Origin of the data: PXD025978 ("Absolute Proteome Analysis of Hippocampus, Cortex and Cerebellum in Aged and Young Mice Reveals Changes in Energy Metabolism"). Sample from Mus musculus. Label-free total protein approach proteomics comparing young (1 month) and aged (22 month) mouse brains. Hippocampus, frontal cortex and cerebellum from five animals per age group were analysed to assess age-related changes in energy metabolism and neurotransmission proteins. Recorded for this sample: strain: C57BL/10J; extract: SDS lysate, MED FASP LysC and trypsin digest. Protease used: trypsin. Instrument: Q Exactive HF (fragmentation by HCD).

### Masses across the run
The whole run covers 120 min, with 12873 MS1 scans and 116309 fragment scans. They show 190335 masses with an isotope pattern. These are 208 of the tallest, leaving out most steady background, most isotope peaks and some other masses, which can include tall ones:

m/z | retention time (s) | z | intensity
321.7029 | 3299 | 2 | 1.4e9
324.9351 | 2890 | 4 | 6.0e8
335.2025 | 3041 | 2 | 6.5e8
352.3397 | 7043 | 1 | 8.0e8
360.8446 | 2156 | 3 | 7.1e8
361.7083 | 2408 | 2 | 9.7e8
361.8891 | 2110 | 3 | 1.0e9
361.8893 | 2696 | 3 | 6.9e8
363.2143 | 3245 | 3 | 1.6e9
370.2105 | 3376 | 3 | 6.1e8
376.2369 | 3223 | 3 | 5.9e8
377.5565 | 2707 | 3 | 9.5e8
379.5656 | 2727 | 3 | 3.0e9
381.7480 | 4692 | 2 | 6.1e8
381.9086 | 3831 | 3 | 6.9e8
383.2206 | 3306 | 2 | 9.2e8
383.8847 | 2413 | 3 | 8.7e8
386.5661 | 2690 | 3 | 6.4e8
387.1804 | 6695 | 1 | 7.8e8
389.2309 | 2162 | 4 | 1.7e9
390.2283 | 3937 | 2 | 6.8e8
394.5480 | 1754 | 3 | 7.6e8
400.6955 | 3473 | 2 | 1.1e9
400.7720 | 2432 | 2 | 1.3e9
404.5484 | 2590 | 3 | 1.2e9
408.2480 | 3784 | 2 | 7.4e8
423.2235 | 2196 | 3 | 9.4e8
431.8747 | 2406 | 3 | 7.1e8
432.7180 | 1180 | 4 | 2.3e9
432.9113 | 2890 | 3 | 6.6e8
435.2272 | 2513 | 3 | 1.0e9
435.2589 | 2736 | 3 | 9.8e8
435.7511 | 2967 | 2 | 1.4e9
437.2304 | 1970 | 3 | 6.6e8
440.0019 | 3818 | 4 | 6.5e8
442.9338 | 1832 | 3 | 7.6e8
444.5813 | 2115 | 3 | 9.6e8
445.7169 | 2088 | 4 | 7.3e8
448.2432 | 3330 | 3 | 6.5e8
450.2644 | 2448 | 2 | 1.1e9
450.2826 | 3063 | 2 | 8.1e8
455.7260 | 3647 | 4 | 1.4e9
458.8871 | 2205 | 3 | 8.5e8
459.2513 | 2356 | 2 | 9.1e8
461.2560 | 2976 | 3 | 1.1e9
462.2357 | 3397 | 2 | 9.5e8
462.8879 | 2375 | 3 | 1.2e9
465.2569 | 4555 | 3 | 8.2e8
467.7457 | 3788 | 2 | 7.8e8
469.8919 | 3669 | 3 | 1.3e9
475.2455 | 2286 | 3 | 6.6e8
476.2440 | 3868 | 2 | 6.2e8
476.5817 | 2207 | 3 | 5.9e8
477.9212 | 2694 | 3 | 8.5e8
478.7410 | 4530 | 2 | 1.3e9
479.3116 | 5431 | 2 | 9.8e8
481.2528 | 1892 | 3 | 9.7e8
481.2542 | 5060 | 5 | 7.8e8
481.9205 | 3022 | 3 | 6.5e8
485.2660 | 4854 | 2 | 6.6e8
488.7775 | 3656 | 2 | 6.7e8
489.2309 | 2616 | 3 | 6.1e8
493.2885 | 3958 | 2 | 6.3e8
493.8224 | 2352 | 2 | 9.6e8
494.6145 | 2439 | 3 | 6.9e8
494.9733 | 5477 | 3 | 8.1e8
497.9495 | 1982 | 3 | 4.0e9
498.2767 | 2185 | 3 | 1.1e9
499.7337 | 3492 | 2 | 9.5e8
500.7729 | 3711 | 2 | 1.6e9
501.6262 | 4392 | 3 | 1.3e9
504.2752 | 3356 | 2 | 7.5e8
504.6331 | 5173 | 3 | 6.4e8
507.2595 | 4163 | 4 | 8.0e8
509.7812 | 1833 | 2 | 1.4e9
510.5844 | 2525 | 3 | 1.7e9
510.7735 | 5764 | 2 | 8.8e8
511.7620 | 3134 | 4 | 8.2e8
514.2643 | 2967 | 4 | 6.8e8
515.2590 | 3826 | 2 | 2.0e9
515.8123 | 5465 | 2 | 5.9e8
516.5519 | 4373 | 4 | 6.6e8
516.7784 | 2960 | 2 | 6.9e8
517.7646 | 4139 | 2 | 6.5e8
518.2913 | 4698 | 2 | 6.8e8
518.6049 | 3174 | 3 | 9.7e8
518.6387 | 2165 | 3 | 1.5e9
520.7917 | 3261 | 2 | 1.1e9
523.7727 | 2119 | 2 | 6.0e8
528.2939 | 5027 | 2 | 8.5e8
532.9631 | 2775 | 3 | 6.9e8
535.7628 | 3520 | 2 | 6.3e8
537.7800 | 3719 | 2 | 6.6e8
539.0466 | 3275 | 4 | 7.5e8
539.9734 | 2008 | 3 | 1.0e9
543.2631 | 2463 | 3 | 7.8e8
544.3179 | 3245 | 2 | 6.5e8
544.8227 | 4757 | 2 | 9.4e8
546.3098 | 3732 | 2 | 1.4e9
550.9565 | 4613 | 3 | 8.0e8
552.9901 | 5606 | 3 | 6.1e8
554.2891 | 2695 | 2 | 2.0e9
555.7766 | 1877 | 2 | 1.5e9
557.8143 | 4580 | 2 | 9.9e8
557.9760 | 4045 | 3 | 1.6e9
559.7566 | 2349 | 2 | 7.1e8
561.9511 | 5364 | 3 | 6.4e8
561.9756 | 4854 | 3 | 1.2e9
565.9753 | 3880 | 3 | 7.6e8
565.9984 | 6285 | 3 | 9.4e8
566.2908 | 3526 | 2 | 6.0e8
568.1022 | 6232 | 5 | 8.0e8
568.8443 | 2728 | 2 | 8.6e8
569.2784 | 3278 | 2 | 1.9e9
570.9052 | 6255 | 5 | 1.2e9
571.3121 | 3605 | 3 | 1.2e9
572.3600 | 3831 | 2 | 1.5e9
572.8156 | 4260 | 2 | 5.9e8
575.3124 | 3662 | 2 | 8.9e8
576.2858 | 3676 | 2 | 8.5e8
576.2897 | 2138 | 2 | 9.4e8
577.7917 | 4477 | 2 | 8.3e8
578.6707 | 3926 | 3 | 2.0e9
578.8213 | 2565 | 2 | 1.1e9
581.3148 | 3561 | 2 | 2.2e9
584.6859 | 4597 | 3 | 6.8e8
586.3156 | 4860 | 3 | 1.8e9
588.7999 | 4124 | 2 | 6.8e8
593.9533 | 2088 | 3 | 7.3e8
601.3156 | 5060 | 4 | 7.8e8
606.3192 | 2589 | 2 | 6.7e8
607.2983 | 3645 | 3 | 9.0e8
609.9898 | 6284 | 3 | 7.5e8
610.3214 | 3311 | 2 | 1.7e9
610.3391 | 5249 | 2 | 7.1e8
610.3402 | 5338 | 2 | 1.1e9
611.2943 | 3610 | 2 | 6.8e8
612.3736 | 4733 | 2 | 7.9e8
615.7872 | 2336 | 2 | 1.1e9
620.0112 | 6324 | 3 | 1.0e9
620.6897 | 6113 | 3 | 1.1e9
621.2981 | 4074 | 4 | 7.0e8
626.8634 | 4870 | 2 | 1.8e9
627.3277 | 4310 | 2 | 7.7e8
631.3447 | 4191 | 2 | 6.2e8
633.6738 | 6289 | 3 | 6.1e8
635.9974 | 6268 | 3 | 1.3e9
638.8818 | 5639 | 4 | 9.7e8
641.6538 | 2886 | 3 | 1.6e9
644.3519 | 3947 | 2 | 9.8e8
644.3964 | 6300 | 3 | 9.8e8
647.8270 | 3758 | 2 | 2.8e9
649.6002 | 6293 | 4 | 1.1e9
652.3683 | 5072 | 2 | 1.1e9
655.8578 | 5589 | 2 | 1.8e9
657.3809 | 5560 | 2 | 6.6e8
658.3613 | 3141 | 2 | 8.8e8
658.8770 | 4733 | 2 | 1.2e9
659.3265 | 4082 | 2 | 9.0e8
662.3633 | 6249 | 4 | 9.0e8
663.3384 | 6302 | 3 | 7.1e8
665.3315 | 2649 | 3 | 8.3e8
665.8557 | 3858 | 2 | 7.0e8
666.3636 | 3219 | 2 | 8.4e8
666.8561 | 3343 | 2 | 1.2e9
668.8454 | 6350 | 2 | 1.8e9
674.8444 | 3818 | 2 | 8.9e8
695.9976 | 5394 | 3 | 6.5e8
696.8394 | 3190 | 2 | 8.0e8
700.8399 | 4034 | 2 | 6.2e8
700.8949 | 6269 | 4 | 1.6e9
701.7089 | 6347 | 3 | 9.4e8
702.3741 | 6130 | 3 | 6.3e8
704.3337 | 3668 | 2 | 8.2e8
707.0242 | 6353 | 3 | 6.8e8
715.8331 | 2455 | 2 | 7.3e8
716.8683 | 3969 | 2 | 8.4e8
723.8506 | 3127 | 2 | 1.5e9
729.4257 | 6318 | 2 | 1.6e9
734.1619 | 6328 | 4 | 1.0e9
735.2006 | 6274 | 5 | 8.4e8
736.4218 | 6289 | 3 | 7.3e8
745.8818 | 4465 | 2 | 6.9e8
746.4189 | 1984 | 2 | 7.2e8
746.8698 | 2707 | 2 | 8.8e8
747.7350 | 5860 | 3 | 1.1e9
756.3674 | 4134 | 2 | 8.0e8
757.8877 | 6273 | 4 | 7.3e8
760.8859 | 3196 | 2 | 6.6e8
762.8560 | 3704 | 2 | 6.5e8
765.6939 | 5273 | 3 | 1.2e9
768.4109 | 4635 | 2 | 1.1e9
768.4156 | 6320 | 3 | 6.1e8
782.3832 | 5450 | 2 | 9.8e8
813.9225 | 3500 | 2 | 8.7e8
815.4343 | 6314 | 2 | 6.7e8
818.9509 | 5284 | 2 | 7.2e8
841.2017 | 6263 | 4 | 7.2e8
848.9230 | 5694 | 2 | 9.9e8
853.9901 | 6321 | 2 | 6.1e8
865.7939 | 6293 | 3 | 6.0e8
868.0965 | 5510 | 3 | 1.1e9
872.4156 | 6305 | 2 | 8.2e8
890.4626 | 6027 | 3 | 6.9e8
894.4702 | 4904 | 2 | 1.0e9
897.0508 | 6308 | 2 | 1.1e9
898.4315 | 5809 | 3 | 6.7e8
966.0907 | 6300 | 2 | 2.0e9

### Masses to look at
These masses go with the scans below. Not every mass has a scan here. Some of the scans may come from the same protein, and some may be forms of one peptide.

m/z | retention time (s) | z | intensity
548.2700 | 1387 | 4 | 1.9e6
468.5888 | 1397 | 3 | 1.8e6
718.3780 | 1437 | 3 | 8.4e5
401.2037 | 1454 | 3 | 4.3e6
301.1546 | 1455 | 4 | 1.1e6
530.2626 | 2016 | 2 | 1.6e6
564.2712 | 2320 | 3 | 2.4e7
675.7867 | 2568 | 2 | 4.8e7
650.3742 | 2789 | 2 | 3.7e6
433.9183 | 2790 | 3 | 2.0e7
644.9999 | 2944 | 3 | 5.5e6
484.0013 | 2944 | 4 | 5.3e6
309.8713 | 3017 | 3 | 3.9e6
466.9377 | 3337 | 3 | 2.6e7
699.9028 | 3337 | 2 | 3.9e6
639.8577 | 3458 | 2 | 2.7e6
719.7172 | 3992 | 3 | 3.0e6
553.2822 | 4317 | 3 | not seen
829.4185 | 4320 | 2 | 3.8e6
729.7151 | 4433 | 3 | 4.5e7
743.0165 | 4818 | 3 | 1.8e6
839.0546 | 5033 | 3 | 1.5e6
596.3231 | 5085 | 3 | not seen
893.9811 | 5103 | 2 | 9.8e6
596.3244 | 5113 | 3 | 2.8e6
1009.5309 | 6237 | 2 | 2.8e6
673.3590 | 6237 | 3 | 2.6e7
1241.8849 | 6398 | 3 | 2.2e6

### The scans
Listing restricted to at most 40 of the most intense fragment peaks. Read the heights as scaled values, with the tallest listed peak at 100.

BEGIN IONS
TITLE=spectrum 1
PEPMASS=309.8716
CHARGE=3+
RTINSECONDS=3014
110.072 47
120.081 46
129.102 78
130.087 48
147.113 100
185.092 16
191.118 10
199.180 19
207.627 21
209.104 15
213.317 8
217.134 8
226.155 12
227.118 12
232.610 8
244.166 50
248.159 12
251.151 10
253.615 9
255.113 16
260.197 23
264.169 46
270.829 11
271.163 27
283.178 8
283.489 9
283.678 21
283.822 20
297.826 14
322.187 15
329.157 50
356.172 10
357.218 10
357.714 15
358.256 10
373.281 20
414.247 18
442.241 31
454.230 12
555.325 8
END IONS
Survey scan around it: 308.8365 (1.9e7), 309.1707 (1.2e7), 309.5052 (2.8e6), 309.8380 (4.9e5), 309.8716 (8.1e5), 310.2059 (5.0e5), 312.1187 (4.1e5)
Peptide call: GDRIILLK, probability 99%
Peaks accounted for: 129.102: y1-H2O, 130.087: y1-NH3, 147.113: y1, 260.197: y2, 329.157: b3, 373.281: y3, 414.247: a4, 442.241: b4, 555.325: b5

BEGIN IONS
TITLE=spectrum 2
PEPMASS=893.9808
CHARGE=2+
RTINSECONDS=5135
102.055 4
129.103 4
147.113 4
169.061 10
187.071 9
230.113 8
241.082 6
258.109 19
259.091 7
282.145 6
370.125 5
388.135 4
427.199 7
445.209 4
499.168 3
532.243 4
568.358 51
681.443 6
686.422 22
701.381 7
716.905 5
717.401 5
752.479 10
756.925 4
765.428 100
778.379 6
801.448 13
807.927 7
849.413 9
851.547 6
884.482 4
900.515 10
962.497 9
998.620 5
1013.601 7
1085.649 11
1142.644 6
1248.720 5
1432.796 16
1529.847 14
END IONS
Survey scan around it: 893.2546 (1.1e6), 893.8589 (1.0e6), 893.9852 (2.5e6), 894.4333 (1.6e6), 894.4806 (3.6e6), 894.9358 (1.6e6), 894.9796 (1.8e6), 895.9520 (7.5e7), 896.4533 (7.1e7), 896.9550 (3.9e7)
Peptide call: (ac)-SGAPPSYSFVALPPRAK, probability 99%
Peaks accounted for: 102.055: a1, 129.103: y1-H2O, 147.113: y1, 169.061: b2-H2O, 187.071: b2, 230.113: a3, 258.109: b3, 282.145: int PPS, 445.209: int PPSY, 532.243: int PPSYS, 568.358: y5, 681.443: y6, 716.905: y13²⁺, 717.401: y13²⁺ 13C, 752.479: y7, 765.428: y14²⁺, 851.547: y8, 998.620: y9, 1085.649: y10, 1248.720: y11, 1432.796: y13, 1529.847: y14

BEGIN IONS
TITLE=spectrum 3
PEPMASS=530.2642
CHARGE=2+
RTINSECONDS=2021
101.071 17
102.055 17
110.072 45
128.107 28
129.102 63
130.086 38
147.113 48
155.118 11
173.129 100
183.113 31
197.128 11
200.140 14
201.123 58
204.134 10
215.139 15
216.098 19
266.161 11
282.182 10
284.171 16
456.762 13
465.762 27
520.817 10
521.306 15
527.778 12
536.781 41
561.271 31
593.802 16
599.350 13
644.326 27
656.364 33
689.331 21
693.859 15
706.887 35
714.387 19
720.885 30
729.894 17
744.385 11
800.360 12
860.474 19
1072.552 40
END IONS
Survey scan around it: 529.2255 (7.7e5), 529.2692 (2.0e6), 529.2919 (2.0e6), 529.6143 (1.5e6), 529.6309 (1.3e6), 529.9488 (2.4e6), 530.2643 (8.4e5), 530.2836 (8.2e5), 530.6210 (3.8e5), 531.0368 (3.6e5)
Peptide call: ELQGAPMEGK, probability 90%
Peaks accounted for: 101.071: imm. Q, 102.055: a1, 129.102: y1-H2O, 130.086: y1-NH3, 147.113: y1, 204.134: y2, 215.139: a2, 561.271: y5, 689.331: y7, 800.360: y8-NH3

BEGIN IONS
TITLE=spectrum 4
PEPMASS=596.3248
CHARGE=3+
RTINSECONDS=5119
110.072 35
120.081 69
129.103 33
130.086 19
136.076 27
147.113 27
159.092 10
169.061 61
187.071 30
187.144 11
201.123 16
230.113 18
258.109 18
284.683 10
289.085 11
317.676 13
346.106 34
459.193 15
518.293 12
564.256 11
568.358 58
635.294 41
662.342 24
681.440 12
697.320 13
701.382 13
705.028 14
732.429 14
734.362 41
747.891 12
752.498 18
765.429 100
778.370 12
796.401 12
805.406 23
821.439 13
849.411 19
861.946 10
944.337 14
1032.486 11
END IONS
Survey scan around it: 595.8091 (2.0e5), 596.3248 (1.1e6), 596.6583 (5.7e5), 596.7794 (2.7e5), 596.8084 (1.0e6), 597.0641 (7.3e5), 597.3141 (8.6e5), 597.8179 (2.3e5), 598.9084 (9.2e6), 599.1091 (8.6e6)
The same neutral mass as scan 2, in a different charge state and at about the same time. Recurring here: that scan's b2, b3, y1, y5, y6 and y14²⁺.
Peptide call: (ac)-SGAPPSYSFVALPPRAK, probability 90%
Peaks accounted for: 120.081: imm. F, 129.103: y1-H2O, 130.086: y1-NH3, 136.076: imm. Y, 147.113: y1, 169.061: b2-H2O, 187.071: b2, 201.123: y2-NH3, 230.113: a3, 258.109: b3, 284.683: y5²⁺, 568.358: y5, 681.440: y6, 765.429: y14²⁺

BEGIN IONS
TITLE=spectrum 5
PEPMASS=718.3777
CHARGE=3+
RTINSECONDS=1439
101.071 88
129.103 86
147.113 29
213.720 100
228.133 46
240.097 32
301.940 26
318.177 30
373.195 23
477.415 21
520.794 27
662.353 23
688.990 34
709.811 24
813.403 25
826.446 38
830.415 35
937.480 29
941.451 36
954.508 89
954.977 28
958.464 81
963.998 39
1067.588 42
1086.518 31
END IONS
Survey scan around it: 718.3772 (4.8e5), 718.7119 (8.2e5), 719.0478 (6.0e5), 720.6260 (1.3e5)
Peptide call: LNSVRQQQLQQQQQQGNK, probability 90%
Peaks accounted for: 101.071: imm. Q, 129.103: y1-H2O, 147.113: y1, 228.133: b2, 318.177: y3, 662.353: b11²⁺, 826.446: b7, 830.415: y7, 937.480: b8-NH3, 941.451: y8-NH3, 954.508: b8, 954.977: y16-NH3²⁺, 958.464: y8, 1067.588: b9, 1086.518: y9

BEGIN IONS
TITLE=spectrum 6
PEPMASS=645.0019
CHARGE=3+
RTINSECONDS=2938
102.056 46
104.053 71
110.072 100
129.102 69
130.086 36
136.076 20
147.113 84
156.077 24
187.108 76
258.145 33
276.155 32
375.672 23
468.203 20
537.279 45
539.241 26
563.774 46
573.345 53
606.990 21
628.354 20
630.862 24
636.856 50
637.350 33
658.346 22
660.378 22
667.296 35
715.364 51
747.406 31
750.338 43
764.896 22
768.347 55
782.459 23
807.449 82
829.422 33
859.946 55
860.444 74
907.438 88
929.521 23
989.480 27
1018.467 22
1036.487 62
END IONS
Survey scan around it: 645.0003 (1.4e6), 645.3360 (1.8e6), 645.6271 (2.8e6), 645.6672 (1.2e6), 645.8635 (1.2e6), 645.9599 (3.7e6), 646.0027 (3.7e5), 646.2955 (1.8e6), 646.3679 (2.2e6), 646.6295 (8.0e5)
Peptide call: DVSVRLHHELENVEEK, probability 99%
Peaks accounted for: 102.056: imm. E, 110.072: imm. H, 129.102: y1-H2O, 130.086: y1-NH3, 147.113: y1, 187.108: a2, 258.145: y2-H2O, 276.155: y2, 537.279: b9²⁺, 563.774: y9²⁺, 658.346: b11²⁺, 715.364: b12²⁺, 764.896: b13²⁺, 807.449: b7, 829.422: b14²⁺, 859.946: y14²⁺, 860.444: y7, 989.480: y8
Probably co-isolated: AMHQAQTMEGCSSPMVVK, 3+, precursor 645.63. Ions: 468.203: b4, 539.241: b5, 573.345: y5, 660.378: y6, 667.296: b6, 747.406: y7, 768.347: b7, 907.438: y9, 1036.487: y10

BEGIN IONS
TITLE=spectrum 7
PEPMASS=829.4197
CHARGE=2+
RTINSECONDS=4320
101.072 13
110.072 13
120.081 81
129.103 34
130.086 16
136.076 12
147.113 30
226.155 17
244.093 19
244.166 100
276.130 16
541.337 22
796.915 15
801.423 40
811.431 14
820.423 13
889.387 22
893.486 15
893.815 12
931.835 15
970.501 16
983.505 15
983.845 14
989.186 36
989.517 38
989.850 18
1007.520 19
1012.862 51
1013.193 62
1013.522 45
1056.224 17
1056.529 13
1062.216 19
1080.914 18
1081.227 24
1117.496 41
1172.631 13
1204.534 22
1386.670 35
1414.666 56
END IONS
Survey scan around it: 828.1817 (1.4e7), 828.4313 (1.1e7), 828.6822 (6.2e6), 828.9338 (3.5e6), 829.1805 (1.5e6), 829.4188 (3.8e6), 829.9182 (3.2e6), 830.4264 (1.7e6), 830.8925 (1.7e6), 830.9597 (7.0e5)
Peptide call: YRSFYGDLDSPLPK, probability 90%
Peaks accounted for: 120.081: imm. F, 129.103: y1-H2O, 130.086: y1-NH3, 136.076: imm. Y, 147.113: y1, 226.155: y2-H2O, 244.166: y2, 541.337: y5, 889.387: b7, 1117.496: b9, 1204.534: b10, 1386.670: a12, 1414.666: b12

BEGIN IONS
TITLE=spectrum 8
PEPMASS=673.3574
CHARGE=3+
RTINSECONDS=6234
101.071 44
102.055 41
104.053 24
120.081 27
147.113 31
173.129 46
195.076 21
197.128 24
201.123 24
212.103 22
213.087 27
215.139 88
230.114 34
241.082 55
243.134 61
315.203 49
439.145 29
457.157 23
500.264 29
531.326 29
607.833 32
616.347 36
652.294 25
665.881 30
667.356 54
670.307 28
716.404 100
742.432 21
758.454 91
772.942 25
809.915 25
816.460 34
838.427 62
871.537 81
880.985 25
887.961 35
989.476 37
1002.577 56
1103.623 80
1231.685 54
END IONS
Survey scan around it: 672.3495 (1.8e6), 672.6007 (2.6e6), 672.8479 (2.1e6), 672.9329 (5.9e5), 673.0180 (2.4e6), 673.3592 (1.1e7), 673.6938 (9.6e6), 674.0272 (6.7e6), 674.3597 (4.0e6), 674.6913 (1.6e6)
Peptide call: QEESITVQTMINILRDK, probability 99%
Peaks accounted for: 101.071: a1, 102.055: imm. E, 104.053: imm. M, 147.113: y1, 173.129: int SI-CO, 197.128: int IT-H2O, 201.123: int SI, 215.139: int IT, 230.114: a2, 241.082: b2-NH3, 457.157: b4-NH3, 531.326: y4, 607.833: y10-NH3²⁺, 616.347: y10²⁺, 665.881: y11²⁺, 667.356: p-H2O³⁺, 670.307: b6-H2O, 716.404: y12²⁺, 758.454: y6, 772.942: y13²⁺, 816.460: y14²⁺, 871.537: y7, 880.985: y15²⁺, 1002.577: y8, 1103.623: y9, 1231.685: y10

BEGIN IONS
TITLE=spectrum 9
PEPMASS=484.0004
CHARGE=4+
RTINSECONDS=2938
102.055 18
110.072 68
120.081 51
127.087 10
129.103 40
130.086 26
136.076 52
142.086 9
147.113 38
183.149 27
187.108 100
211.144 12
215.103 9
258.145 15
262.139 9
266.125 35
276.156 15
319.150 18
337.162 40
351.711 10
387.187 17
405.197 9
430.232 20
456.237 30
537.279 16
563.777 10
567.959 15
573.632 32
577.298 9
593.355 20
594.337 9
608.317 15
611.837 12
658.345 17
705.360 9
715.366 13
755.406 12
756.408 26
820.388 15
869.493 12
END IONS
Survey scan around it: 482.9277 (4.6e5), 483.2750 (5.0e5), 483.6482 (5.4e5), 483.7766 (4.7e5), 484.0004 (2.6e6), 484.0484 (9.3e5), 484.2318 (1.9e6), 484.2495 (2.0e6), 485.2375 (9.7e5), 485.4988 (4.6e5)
The same neutral mass as scan 6, at another charge and at about the same time. Recurring here: that scan's b9²⁺, b11²⁺, b12²⁺, y1, y2 and y9²⁺.
Peptide call: DVSVRLHHELENVEEK, probability 99%
Peaks accounted for: 102.055: imm. E, 110.072: imm. H, 129.103: y1-H2O, 130.086: y1-NH3, 147.113: y1, 187.108: a2, 215.103: b2, 258.145: y2-H2O, 276.156: y2, 387.187: y3-H2O, 405.197: y3, 537.279: b9²⁺, 563.777: y9²⁺, 573.632: y14³⁺, 658.345: b11²⁺, 715.366: b12²⁺

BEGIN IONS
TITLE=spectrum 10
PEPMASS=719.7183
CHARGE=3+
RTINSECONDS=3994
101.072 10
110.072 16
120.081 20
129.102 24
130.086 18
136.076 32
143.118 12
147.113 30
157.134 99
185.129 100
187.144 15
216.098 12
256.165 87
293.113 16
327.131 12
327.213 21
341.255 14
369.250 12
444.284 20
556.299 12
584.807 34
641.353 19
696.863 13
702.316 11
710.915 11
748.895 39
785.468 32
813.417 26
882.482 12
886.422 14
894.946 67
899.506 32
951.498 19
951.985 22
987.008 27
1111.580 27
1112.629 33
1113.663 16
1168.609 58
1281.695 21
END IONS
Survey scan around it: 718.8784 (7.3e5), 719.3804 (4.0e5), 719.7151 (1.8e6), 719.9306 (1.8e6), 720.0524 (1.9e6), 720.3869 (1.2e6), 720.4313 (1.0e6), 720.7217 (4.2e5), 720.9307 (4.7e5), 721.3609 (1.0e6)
Peptide call: ALAIYESQLGPDNPNVARTK, probability 99%
Peaks accounted for: 101.072: imm. Q, 129.102: y1-H2O, 130.086: y1-NH3, 136.076: imm. Y, 147.113: y1, 157.134: a2, 185.129: b2, 216.098: int SQ, 256.165: b3, 293.113: int YE, 327.131: int PDN, 327.213: int VAR, 341.255: a4, 369.250: b4, 556.299: y10²⁺, 584.807: y11²⁺, 641.353: y12²⁺, 696.863: y13-NH3²⁺, 748.895: y14²⁺, 785.468: y7, 813.417: y15²⁺, 882.482: y8-NH3, 894.946: y16²⁺, 899.506: y8, 951.498: y17²⁺, 987.008: y18²⁺, 1111.580: y10, 1168.609: y11, 1281.695: y12

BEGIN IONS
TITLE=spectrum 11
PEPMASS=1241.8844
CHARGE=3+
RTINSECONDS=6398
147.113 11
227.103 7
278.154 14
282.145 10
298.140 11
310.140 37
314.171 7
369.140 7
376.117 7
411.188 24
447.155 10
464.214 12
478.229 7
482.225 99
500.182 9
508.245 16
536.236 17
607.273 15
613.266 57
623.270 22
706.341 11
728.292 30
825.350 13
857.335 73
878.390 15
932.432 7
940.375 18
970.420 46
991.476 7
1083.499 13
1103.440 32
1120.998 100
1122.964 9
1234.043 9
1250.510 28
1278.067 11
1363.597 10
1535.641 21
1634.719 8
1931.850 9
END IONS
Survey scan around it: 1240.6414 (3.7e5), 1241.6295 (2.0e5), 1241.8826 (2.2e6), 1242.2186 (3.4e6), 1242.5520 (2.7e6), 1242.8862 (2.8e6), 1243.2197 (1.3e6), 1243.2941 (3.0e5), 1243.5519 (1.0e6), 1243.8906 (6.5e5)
Peptide call: (pyro)-QGLEAMDEILSSPEPPDPAEVGDLFYDCVDTEMK, probability 99%
Peaks accounted for: 147.113: y1, 227.103: int PE, 278.154: y2, 282.145: b3, 298.140: int PAE, 310.140: int PPD, 314.171: int LEA, 376.117: int MDE, 411.188: b4, 447.155: int EAMD, 464.214: b5-H2O, 478.229: int PPDPA, 482.225: b5, 508.245: y4, 536.236: int PEPPD, 607.273: int PPDPAE, 613.266: b6, 623.270: y5, 728.292: b7, 825.350: y7, 857.335: b8, 940.375: y8, 970.420: b9, 1083.499: b10, 1103.440: y9, 1120.998: y20²⁺, 1234.043: y22²⁺, 1250.510: y10, 1363.597: y11, 1535.641: y13, 1634.719: y14, 1931.850: y17

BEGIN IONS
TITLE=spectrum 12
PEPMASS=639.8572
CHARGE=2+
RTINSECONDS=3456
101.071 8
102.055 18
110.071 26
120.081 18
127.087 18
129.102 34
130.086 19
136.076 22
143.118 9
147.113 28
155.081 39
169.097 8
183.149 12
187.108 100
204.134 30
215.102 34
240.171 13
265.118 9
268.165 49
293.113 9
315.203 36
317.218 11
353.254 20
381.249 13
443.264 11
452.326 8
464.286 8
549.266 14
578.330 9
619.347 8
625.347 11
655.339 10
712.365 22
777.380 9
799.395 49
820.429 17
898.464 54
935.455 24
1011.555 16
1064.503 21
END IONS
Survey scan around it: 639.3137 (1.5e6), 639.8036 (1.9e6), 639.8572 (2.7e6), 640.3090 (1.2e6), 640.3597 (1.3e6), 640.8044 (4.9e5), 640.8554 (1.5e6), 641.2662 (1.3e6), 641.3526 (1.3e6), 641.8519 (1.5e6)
Peptide call: GPLIVSGPDGAPAK, probability 99%
Peaks accounted for: 127.087: a2, 129.102: y1-H2O, 130.086: y1-NH3, 147.113: y1, 155.081: b2, 169.097: int AP, 187.108: int VS, 240.171: a3, 268.165: b3, 315.203: y3, 353.254: a4, 381.249: b4, 443.264: y5, 655.339: y7, 712.365: y8, 799.395: y9, 898.464: y10, 1011.555: y11

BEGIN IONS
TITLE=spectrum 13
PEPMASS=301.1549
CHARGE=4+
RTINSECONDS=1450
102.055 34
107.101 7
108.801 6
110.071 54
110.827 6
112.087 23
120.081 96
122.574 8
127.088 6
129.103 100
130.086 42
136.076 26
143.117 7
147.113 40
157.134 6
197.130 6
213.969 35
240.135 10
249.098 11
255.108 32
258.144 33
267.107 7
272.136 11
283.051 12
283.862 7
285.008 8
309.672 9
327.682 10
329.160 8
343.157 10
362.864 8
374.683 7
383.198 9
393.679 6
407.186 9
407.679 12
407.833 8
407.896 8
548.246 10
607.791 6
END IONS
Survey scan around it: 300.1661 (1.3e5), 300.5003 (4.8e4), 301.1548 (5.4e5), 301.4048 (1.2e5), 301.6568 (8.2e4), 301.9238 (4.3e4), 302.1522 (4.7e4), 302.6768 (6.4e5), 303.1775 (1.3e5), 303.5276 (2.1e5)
Peptide call: DRFEHELQK, probability 99%
Peaks accounted for: 102.055: imm. E, 110.071: imm. H, 112.087: imm. R-NH3, 120.081: imm. F, 129.103: y1-H2O, 130.086: y1-NH3, 147.113: y1, 249.098: int EH-H2O, 255.108: b2-NH3, 258.144: y2-NH3, 267.107: int EH, 272.136: b2, 327.682: y5²⁺, 343.157: b5²⁺, 362.864: y8³⁺, 383.198: y6-H2O²⁺, 407.679: b6²⁺, 548.246: b4

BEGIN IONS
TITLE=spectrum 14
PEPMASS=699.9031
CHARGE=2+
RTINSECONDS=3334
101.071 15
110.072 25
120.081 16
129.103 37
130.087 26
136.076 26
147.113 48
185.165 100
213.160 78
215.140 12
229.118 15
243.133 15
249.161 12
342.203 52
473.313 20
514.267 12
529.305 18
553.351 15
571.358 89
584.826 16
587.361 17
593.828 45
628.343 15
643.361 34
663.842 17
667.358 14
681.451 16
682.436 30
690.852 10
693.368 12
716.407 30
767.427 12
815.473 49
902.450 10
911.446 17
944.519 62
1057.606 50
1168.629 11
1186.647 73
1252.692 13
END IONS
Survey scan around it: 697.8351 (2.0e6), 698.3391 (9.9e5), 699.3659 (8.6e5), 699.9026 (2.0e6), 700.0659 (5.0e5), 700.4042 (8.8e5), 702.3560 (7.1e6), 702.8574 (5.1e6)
Peptide call: IVELEVENRGLK, probability 99%
Peaks accounted for: 129.103: y1-H2O, 130.087: y1-NH3, 147.113: y1, 185.165: a2, 213.160: b2, 215.140: int EL-CO, 229.118: int VE, 243.133: int EL, 342.203: b3, 529.305: y9²⁺, 584.826: y10-H2O²⁺, 587.361: y5, 593.828: y10²⁺, 643.361: y11²⁺, 716.407: y6, 815.473: y7, 944.519: y8, 1057.606: y9, 1168.629: y10-H2O, 1186.647: y10, 1252.692: b11

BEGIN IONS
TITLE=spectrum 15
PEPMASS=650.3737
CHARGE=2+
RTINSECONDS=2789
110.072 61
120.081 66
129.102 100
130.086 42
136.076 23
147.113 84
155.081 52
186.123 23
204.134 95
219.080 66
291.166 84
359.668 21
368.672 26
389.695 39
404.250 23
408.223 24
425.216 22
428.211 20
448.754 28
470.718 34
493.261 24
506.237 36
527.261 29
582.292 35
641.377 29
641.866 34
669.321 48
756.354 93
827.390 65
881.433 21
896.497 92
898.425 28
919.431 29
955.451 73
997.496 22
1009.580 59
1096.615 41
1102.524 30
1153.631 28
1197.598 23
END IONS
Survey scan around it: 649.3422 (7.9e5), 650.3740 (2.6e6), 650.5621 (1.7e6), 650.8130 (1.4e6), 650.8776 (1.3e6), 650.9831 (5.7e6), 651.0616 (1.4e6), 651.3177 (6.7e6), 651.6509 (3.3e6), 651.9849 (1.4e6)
Peptide call: AARLQINELSGK, probability 90%
Peaks accounted for: 129.102: y1-H2O, 130.086: y1-NH3, 147.113: y1, 186.123: y2-H2O, 204.134: y2, 291.166: y3, 404.250: y4, 448.754: b8²⁺, 641.866: p-NH3²⁺, 896.497: b8, 1009.580: b9, 1096.615: b10, 1153.631: b11
Probably co-isolated: LPQQSHSAFGAASSSSGFGK, 3+, precursor 650.98. Ions: 408.223: y4, 582.292: y6, 669.321: y7, 756.354: y8, 827.390: y9, 898.425: y10, 955.451: y11, 1102.524: y12

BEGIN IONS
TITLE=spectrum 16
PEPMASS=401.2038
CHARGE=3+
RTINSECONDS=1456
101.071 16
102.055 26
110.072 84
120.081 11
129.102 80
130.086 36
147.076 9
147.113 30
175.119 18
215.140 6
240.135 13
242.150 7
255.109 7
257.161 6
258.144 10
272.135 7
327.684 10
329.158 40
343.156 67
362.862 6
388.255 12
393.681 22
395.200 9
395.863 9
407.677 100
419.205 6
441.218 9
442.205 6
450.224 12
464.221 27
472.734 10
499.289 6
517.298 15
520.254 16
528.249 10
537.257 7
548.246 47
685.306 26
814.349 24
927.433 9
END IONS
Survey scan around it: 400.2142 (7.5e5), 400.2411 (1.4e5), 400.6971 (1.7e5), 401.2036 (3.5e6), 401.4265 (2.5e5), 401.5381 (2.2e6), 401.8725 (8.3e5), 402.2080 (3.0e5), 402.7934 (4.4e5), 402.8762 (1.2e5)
The same neutral mass as scan 13, at another charge and at about the same time. Shared peaks include that scan's b2, b4, b5²⁺, b6²⁺, y1, y5²⁺ and y8³⁺.
Peptide call: DRFEHELQK, probability 99%
Peaks accounted for: 101.071: imm. Q, 102.055: imm. E, 110.072: imm. H, 120.081: imm. F, 129.102: y1-H2O, 130.086: y1-NH3, 147.113: y1, 242.150: int LQ, 255.109: b2-NH3, 257.161: y2-H2O, 258.144: y2-NH3, 272.135: b2, 327.684: y5²⁺, 343.156: b5²⁺, 362.862: y8³⁺, 388.255: y3, 395.200: p-H2O³⁺, 407.677: b6²⁺, 419.205: b3, 464.221: b7²⁺, 499.289: y4-H2O, 517.298: y4, 520.254: a4, 528.249: b8²⁺, 548.246: b4, 685.306: b5, 814.349: b6, 927.433: b7

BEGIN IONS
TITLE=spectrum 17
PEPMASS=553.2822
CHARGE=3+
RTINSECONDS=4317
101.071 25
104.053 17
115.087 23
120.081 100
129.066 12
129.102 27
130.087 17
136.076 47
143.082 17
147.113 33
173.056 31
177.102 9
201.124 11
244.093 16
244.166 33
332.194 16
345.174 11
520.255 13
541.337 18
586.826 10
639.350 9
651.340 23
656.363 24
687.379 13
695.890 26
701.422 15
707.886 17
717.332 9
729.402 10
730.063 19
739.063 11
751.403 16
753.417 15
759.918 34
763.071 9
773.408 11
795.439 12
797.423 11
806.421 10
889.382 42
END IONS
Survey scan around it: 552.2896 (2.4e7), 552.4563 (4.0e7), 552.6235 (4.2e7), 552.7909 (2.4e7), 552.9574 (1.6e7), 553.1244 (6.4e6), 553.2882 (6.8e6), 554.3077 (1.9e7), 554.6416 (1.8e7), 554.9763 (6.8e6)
Same neutral mass as scan 7, in a different charge state and at about the same time. The peaks in common include that scan's b7, y1, y2 and y5.
Peptide call: YRSFYGDLDSPLPK, probability 90%
Peaks accounted for: 120.081: imm. F, 129.102: y1-H2O, 130.087: y1-NH3, 136.076: imm. Y, 147.113: y1, 244.166: y2, 541.337: y5, 656.363: y6, 717.332: b5, 889.382: b7

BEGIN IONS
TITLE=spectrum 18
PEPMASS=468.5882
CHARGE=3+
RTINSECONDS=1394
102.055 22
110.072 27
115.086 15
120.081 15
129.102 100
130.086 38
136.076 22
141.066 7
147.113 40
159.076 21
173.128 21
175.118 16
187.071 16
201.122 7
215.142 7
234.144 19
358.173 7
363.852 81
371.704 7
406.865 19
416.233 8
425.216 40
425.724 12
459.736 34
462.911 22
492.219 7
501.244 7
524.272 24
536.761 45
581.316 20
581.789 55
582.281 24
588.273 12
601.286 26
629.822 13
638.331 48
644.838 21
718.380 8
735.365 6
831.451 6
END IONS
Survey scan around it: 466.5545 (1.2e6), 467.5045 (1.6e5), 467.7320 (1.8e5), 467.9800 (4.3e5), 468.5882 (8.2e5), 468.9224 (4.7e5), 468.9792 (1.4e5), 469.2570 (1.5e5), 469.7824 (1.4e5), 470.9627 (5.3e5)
Peptide call: KLDSELSRAQEK, probability 99%
Peaks accounted for: 102.055: imm. E, 129.102: y1-H2O, 130.086: y1-NH3, 147.113: y1, 416.233: y7²⁺, 462.911: p-NH3³⁺, 524.272: y9²⁺, 581.789: y10²⁺, 629.822: y11-NH3²⁺, 638.331: y11²⁺, 718.380: y6

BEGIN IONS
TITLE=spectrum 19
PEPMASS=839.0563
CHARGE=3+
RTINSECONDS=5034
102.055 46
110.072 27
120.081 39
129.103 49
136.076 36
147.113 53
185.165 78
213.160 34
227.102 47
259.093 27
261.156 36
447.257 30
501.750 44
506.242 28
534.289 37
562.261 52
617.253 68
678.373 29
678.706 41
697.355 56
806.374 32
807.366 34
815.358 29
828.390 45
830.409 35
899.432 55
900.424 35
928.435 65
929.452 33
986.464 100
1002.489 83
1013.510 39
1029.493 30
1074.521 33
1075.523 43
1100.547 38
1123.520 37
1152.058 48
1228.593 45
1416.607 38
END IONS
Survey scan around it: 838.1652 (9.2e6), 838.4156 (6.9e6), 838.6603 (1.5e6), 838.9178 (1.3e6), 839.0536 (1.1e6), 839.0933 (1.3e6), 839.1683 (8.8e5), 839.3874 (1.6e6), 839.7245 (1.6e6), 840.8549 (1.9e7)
Peptide call: SREEDPTLTEEEISAMYSSVNK, probability 99%
Peaks accounted for: 102.055: imm. E, 129.103: y1-H2O, 136.076: imm. Y, 147.113: y1, 259.093: int EE, 261.156: y2, 447.257: y4, 506.242: b9-H2O²⁺, 534.289: y5, 617.253: b5, 697.355: y6, 815.358: b7, 828.390: y7, 899.432: y8, 928.435: b8, 986.464: y9, 1029.493: b9, 1228.593: y11, 1416.607: b12

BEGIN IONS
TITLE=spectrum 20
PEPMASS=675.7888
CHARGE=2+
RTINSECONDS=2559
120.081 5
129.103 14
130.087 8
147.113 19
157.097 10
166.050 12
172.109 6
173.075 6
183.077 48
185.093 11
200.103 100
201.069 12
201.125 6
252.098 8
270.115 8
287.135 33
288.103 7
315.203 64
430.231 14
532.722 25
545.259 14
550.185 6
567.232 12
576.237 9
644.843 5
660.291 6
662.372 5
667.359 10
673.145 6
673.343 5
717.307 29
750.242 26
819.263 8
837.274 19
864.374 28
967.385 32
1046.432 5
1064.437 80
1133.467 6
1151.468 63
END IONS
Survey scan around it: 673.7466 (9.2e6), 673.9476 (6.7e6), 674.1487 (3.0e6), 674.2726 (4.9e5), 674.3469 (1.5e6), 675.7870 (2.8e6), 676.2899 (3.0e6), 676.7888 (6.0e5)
Peptide call: AQSPCFGDDDPAK, probability 99%
Peaks accounted for: 120.081: imm. F, 129.103: y1-H2O, 130.087: y1-NH3, 147.113: y1, 157.097: int SP-CO, 172.109: a2, 173.075: int PC-CO, 183.077: b2-NH3, 185.093: int SP, 200.103: b2, 201.069: int PC, 201.125: y2-NH3, 287.135: b3, 288.103: int SPC, 315.203: y3, 430.231: y4, 532.722: y10²⁺, 545.259: y5, 567.232: y11-H2O²⁺, 576.237: y11²⁺, 717.307: y7, 864.374: y8, 967.385: y9, 1046.432: y10-H2O, 1064.437: y10, 1133.467: y11-H2O, 1151.468: y11

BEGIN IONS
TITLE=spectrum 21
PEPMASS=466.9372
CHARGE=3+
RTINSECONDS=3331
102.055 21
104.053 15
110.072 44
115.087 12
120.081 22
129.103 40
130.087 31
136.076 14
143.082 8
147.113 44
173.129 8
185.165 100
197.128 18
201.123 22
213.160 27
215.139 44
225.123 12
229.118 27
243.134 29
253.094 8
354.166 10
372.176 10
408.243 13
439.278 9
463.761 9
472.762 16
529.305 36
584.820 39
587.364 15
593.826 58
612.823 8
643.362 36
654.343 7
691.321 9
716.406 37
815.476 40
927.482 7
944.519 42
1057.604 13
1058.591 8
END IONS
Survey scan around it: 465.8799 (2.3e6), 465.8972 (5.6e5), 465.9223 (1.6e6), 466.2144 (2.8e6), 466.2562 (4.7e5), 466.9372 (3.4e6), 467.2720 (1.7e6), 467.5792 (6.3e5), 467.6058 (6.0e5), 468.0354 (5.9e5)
The same neutral mass as scan 14, at another charge and at about the same time. Recurring here: scan 14's y5, y6, y7, y8, y9, y9²⁺, y10²⁺ and y11²⁺.
Peptide call: IVELEVENRGLK, probability 99%
Peaks accounted for: 102.055: imm. E, 129.103: y1-H2O, 130.087: y1-NH3, 147.113: y1, 185.165: a2, 201.123: int VE-CO, 213.160: b2, 215.139: int EL-CO, 225.123: int EL-H2O, 229.118: int VE, 243.134: int EL, 354.166: int ELE-H2O, 372.176: int ELE, 408.243: y7²⁺, 463.761: y8-H2O²⁺, 472.762: y8²⁺, 529.305: y9²⁺, 584.820: y10-H2O²⁺, 587.364: y5, 593.826: y10²⁺, 643.362: y11²⁺, 716.406: y6, 815.476: y7, 944.519: y8, 1057.604: y9

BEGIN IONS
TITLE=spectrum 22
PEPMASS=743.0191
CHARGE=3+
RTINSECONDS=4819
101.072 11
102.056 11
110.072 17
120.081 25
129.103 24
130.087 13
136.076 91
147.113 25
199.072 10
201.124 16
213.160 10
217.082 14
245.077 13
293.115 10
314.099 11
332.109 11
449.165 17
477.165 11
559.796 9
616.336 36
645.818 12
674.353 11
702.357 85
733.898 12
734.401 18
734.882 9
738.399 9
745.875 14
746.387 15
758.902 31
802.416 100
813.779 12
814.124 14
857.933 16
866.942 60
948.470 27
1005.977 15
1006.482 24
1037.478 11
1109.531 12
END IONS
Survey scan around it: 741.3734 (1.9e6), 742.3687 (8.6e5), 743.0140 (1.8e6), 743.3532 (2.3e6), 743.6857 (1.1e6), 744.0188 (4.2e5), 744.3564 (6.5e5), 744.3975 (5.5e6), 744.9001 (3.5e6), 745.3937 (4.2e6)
Peptide call: ESDYESIGDLQQCRDVTRL, probability 90%
Peaks accounted for: 101.072: imm. Q, 102.056: a1, 136.076: imm. Y, 199.072: b2-H2O, 201.124: int SI, 217.082: b2, 293.115: int YE, 314.099: b3-H2O, 332.109: b3, 477.165: b4-H2O, 559.796: y9²⁺, 616.336: y10²⁺, 702.357: y12²⁺, 758.902: y13²⁺, 802.416: y14²⁺, 857.933: y15-H2O²⁺, 866.942: y15²⁺, 948.470: y16²⁺, 1005.977: y17²⁺, 1006.482: y17²⁺ 13C

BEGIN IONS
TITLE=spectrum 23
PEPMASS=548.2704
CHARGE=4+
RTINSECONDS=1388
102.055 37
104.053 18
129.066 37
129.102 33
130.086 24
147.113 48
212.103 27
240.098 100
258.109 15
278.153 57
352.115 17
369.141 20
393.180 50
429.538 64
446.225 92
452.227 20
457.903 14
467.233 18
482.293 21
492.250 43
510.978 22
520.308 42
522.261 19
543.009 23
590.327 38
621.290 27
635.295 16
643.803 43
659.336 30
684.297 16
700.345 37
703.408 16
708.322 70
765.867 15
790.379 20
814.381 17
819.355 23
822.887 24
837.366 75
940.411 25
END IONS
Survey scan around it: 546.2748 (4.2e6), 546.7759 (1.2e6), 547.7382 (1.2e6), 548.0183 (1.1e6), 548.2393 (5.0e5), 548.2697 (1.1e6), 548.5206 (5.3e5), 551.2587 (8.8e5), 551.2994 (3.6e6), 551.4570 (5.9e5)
Peptide call: KPRQHSGDHENLMNVPSDK picked at isotope +1, probability 90%
Peaks accounted for: 102.055: imm. E, 104.053: imm. M, 129.102: y1-H2O, 130.086: y1-NH3, 147.113: y1, 429.538: b11³⁺, 446.225: y4, 467.233: b12³⁺, 522.261: b9²⁺, 635.295: b11-NH3²⁺, 643.803: b11²⁺, 659.336: y6, 700.345: b12²⁺, 765.867: b13²⁺, 790.379: y7, 814.381: b14-NH3²⁺, 822.887: b14²⁺

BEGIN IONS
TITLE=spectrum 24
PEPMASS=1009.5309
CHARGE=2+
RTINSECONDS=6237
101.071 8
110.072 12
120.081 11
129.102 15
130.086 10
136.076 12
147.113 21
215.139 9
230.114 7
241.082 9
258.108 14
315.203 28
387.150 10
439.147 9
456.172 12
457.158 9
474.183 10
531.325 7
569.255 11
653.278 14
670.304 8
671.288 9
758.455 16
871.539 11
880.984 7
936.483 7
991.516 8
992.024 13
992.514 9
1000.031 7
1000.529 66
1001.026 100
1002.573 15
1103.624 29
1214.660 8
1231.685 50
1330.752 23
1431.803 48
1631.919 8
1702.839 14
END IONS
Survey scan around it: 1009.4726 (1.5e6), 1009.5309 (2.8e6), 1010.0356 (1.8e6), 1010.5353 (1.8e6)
Same neutral mass as scan 8, at another charge and at about the same time. Recurring here: that scan's y1, y4, y6, y7, y8, y9, y10 and y15²⁺.
Peptide call: QEESITVQTMINILRDK, probability 99%
Peaks accounted for: 101.071: a1, 129.102: y1-H2O, 130.086: y1-NH3, 147.113: y1, 215.139: int IT, 230.114: a2, 241.082: b2-NH3, 258.108: b2, 387.150: b3, 456.172: b4-H2O, 457.158: b4-NH3, 474.183: b4, 531.325: y4, 569.255: b5-H2O, 670.304: b6-H2O, 671.288: b6-NH3, 758.455: y6, 871.539: y7, 880.984: y15²⁺, 936.483: b16²⁺, 1000.529: p-H2O²⁺, 1001.026: p-NH3²⁺, 1002.573: y8, 1103.624: y9, 1214.660: y10-NH3, 1231.685: y10, 1330.752: y11, 1431.803: y12, 1631.919: y14

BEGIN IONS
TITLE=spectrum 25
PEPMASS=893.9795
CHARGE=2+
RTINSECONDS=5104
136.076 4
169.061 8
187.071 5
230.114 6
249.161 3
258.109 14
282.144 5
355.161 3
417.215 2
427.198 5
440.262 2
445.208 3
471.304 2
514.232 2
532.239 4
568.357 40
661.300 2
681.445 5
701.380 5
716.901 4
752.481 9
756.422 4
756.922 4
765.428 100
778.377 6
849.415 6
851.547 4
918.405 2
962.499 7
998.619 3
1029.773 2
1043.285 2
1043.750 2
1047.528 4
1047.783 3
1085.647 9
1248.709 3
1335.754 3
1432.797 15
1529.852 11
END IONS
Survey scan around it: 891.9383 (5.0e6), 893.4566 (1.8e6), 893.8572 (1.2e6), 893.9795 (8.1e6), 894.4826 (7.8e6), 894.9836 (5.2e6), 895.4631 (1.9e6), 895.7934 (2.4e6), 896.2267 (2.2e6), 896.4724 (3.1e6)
Same precursor as scan 2. The peaks in common include scan 2's y8, y9, y10, y11, y13, y13²⁺, y14 and y14²⁺.
Peptide call: (ac)-SGAPPSYSFVALPPRAK, probability 99%
Peaks accounted for: 136.076: imm. Y, 169.061: b2-H2O, 187.071: b2, 230.114: a3, 258.109: b3, 282.144: int PPS, 355.161: b4, 445.208: int PPSY, 471.304: y4, 532.239: int PPSYS, 568.357: y5, 681.445: y6, 716.901: y13²⁺, 752.481: y7, 756.422: y14-H2O²⁺, 756.922: y14-NH3²⁺, 765.428: y14²⁺, 851.547: y8, 918.405: b9-H2O, 998.619: y9, 1085.647: y10, 1248.709: y11, 1335.754: y12, 1432.797: y13, 1529.852: y14

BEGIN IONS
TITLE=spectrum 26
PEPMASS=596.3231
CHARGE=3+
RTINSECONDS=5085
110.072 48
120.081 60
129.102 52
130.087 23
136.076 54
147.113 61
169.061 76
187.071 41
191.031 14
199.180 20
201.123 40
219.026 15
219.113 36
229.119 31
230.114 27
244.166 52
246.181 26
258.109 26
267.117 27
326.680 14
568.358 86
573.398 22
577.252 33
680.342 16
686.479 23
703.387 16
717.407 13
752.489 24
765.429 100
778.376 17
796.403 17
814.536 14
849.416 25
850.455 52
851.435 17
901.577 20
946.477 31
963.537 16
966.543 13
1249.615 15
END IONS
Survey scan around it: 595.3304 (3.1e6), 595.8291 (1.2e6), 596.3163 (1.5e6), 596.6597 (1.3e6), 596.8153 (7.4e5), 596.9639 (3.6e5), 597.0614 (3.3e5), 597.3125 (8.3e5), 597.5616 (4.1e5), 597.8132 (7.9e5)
The same neutral mass as scan 2, in a different charge state. The peaks in common include that scan's b2, b3, y1, y5 and y14²⁺.
Peptide call: (ac)-SGAPPSYSFVALPPRAK, probability 90%
Peaks accounted for: 120.081: imm. F, 129.102: y1-H2O, 130.087: y1-NH3, 136.076: imm. Y, 147.113: y1, 169.061: b2-H2O, 187.071: b2, 201.123: y2-NH3, 230.114: a3, 258.109: b3, 568.358: y5, 765.429: y14²⁺

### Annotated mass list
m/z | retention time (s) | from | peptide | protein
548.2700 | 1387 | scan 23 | KPRQHSGDHENLMNVPSDK picked at isotope +1 | Pag1
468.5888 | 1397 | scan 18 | KLDSELSRAQEK | Adgrb1
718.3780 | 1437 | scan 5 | LNSVRQQQLQQQQQQGNK | Mtcl3
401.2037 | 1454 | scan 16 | DRFEHELQK | Mtcl3
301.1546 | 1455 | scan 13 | DRFEHELQK | Mtcl3
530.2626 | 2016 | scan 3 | ELQGAPMEGK | Pag1
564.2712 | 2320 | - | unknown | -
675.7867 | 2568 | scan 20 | AQSPCFGDDDPAK | Scrn1
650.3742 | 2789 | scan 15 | AARLQINELSGK | Mtcl3
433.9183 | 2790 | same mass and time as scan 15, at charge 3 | AARLQINELSGK | Mtcl3
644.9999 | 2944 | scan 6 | DVSVRLHHELENVEEK | Mtcl3
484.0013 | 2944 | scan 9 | DVSVRLHHELENVEEK | Mtcl3
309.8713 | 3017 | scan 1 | GDRIILLK | Sorbs2
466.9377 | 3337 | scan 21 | IVELEVENRGLK | Mtcl3 (or a close relative)
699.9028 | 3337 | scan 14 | IVELEVENRGLK | Mtcl3 (or a close relative)
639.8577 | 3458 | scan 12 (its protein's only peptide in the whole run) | GPLIVSGPDGAPAK | Slc6a8 (rests on one peptide)
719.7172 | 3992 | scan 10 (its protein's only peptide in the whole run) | ALAIYESQLGPDNPNVARTK | Klc4 (rests on one peptide)
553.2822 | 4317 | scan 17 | YRSFYGDLDSPLPK | Mtcl3
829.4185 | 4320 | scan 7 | YRSFYGDLDSPLPK | Mtcl3
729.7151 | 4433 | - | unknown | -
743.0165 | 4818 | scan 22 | ESDYESIGDLQQCRDVTRL | Pag1
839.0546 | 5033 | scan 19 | SREEDPTLTEEEISAMYSSVNK | Pag1
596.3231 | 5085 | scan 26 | (ac)-SGAPPSYSFVALPPRAK | Scrn1
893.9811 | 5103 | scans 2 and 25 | (ac)-SGAPPSYSFVALPPRAK | Scrn1
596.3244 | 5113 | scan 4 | (ac)-SGAPPSYSFVALPPRAK | Scrn1
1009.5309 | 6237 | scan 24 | QEESITVQTMINILRDK | Scrn1
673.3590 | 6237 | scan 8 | QEESITVQTMINILRDK | Scrn1
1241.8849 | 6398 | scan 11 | (pyro)-QGLEAMDEILSSPEPPDPAEVGDLFYDCVDTEMK | Scrn1

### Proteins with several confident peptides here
- Scans 2, 4, 8, 11, 20, 24, 25 and 26: 4 peptides of Secernin-1 (Scrn1, Q9CZC8). These scans cover residues 2-18, 245-261, 320-332 and 378-411 of its 414 residues.
- Scans 3, 19, 22 and 23: 4 peptides of Phosphoprotein associated with glycosphingolipid-enriched microdomains 1 (Pag1, Q3U1F9). These scans cover residues 47-65, 209-218, 298-319 and 411-429 of its 429 residues.
- Scans 5, 6, 7, 9, 13, 14, 15, 16, 17 and 21: 6 peptides of Microtubule cross-linking factor 3 (Mtcl3, Q6NZL0). These scans cover residues 67-84, 444-459, 549-571, 603-614 and 705-716 of its 945 residues. 1 of the peptides could also come from a close relative.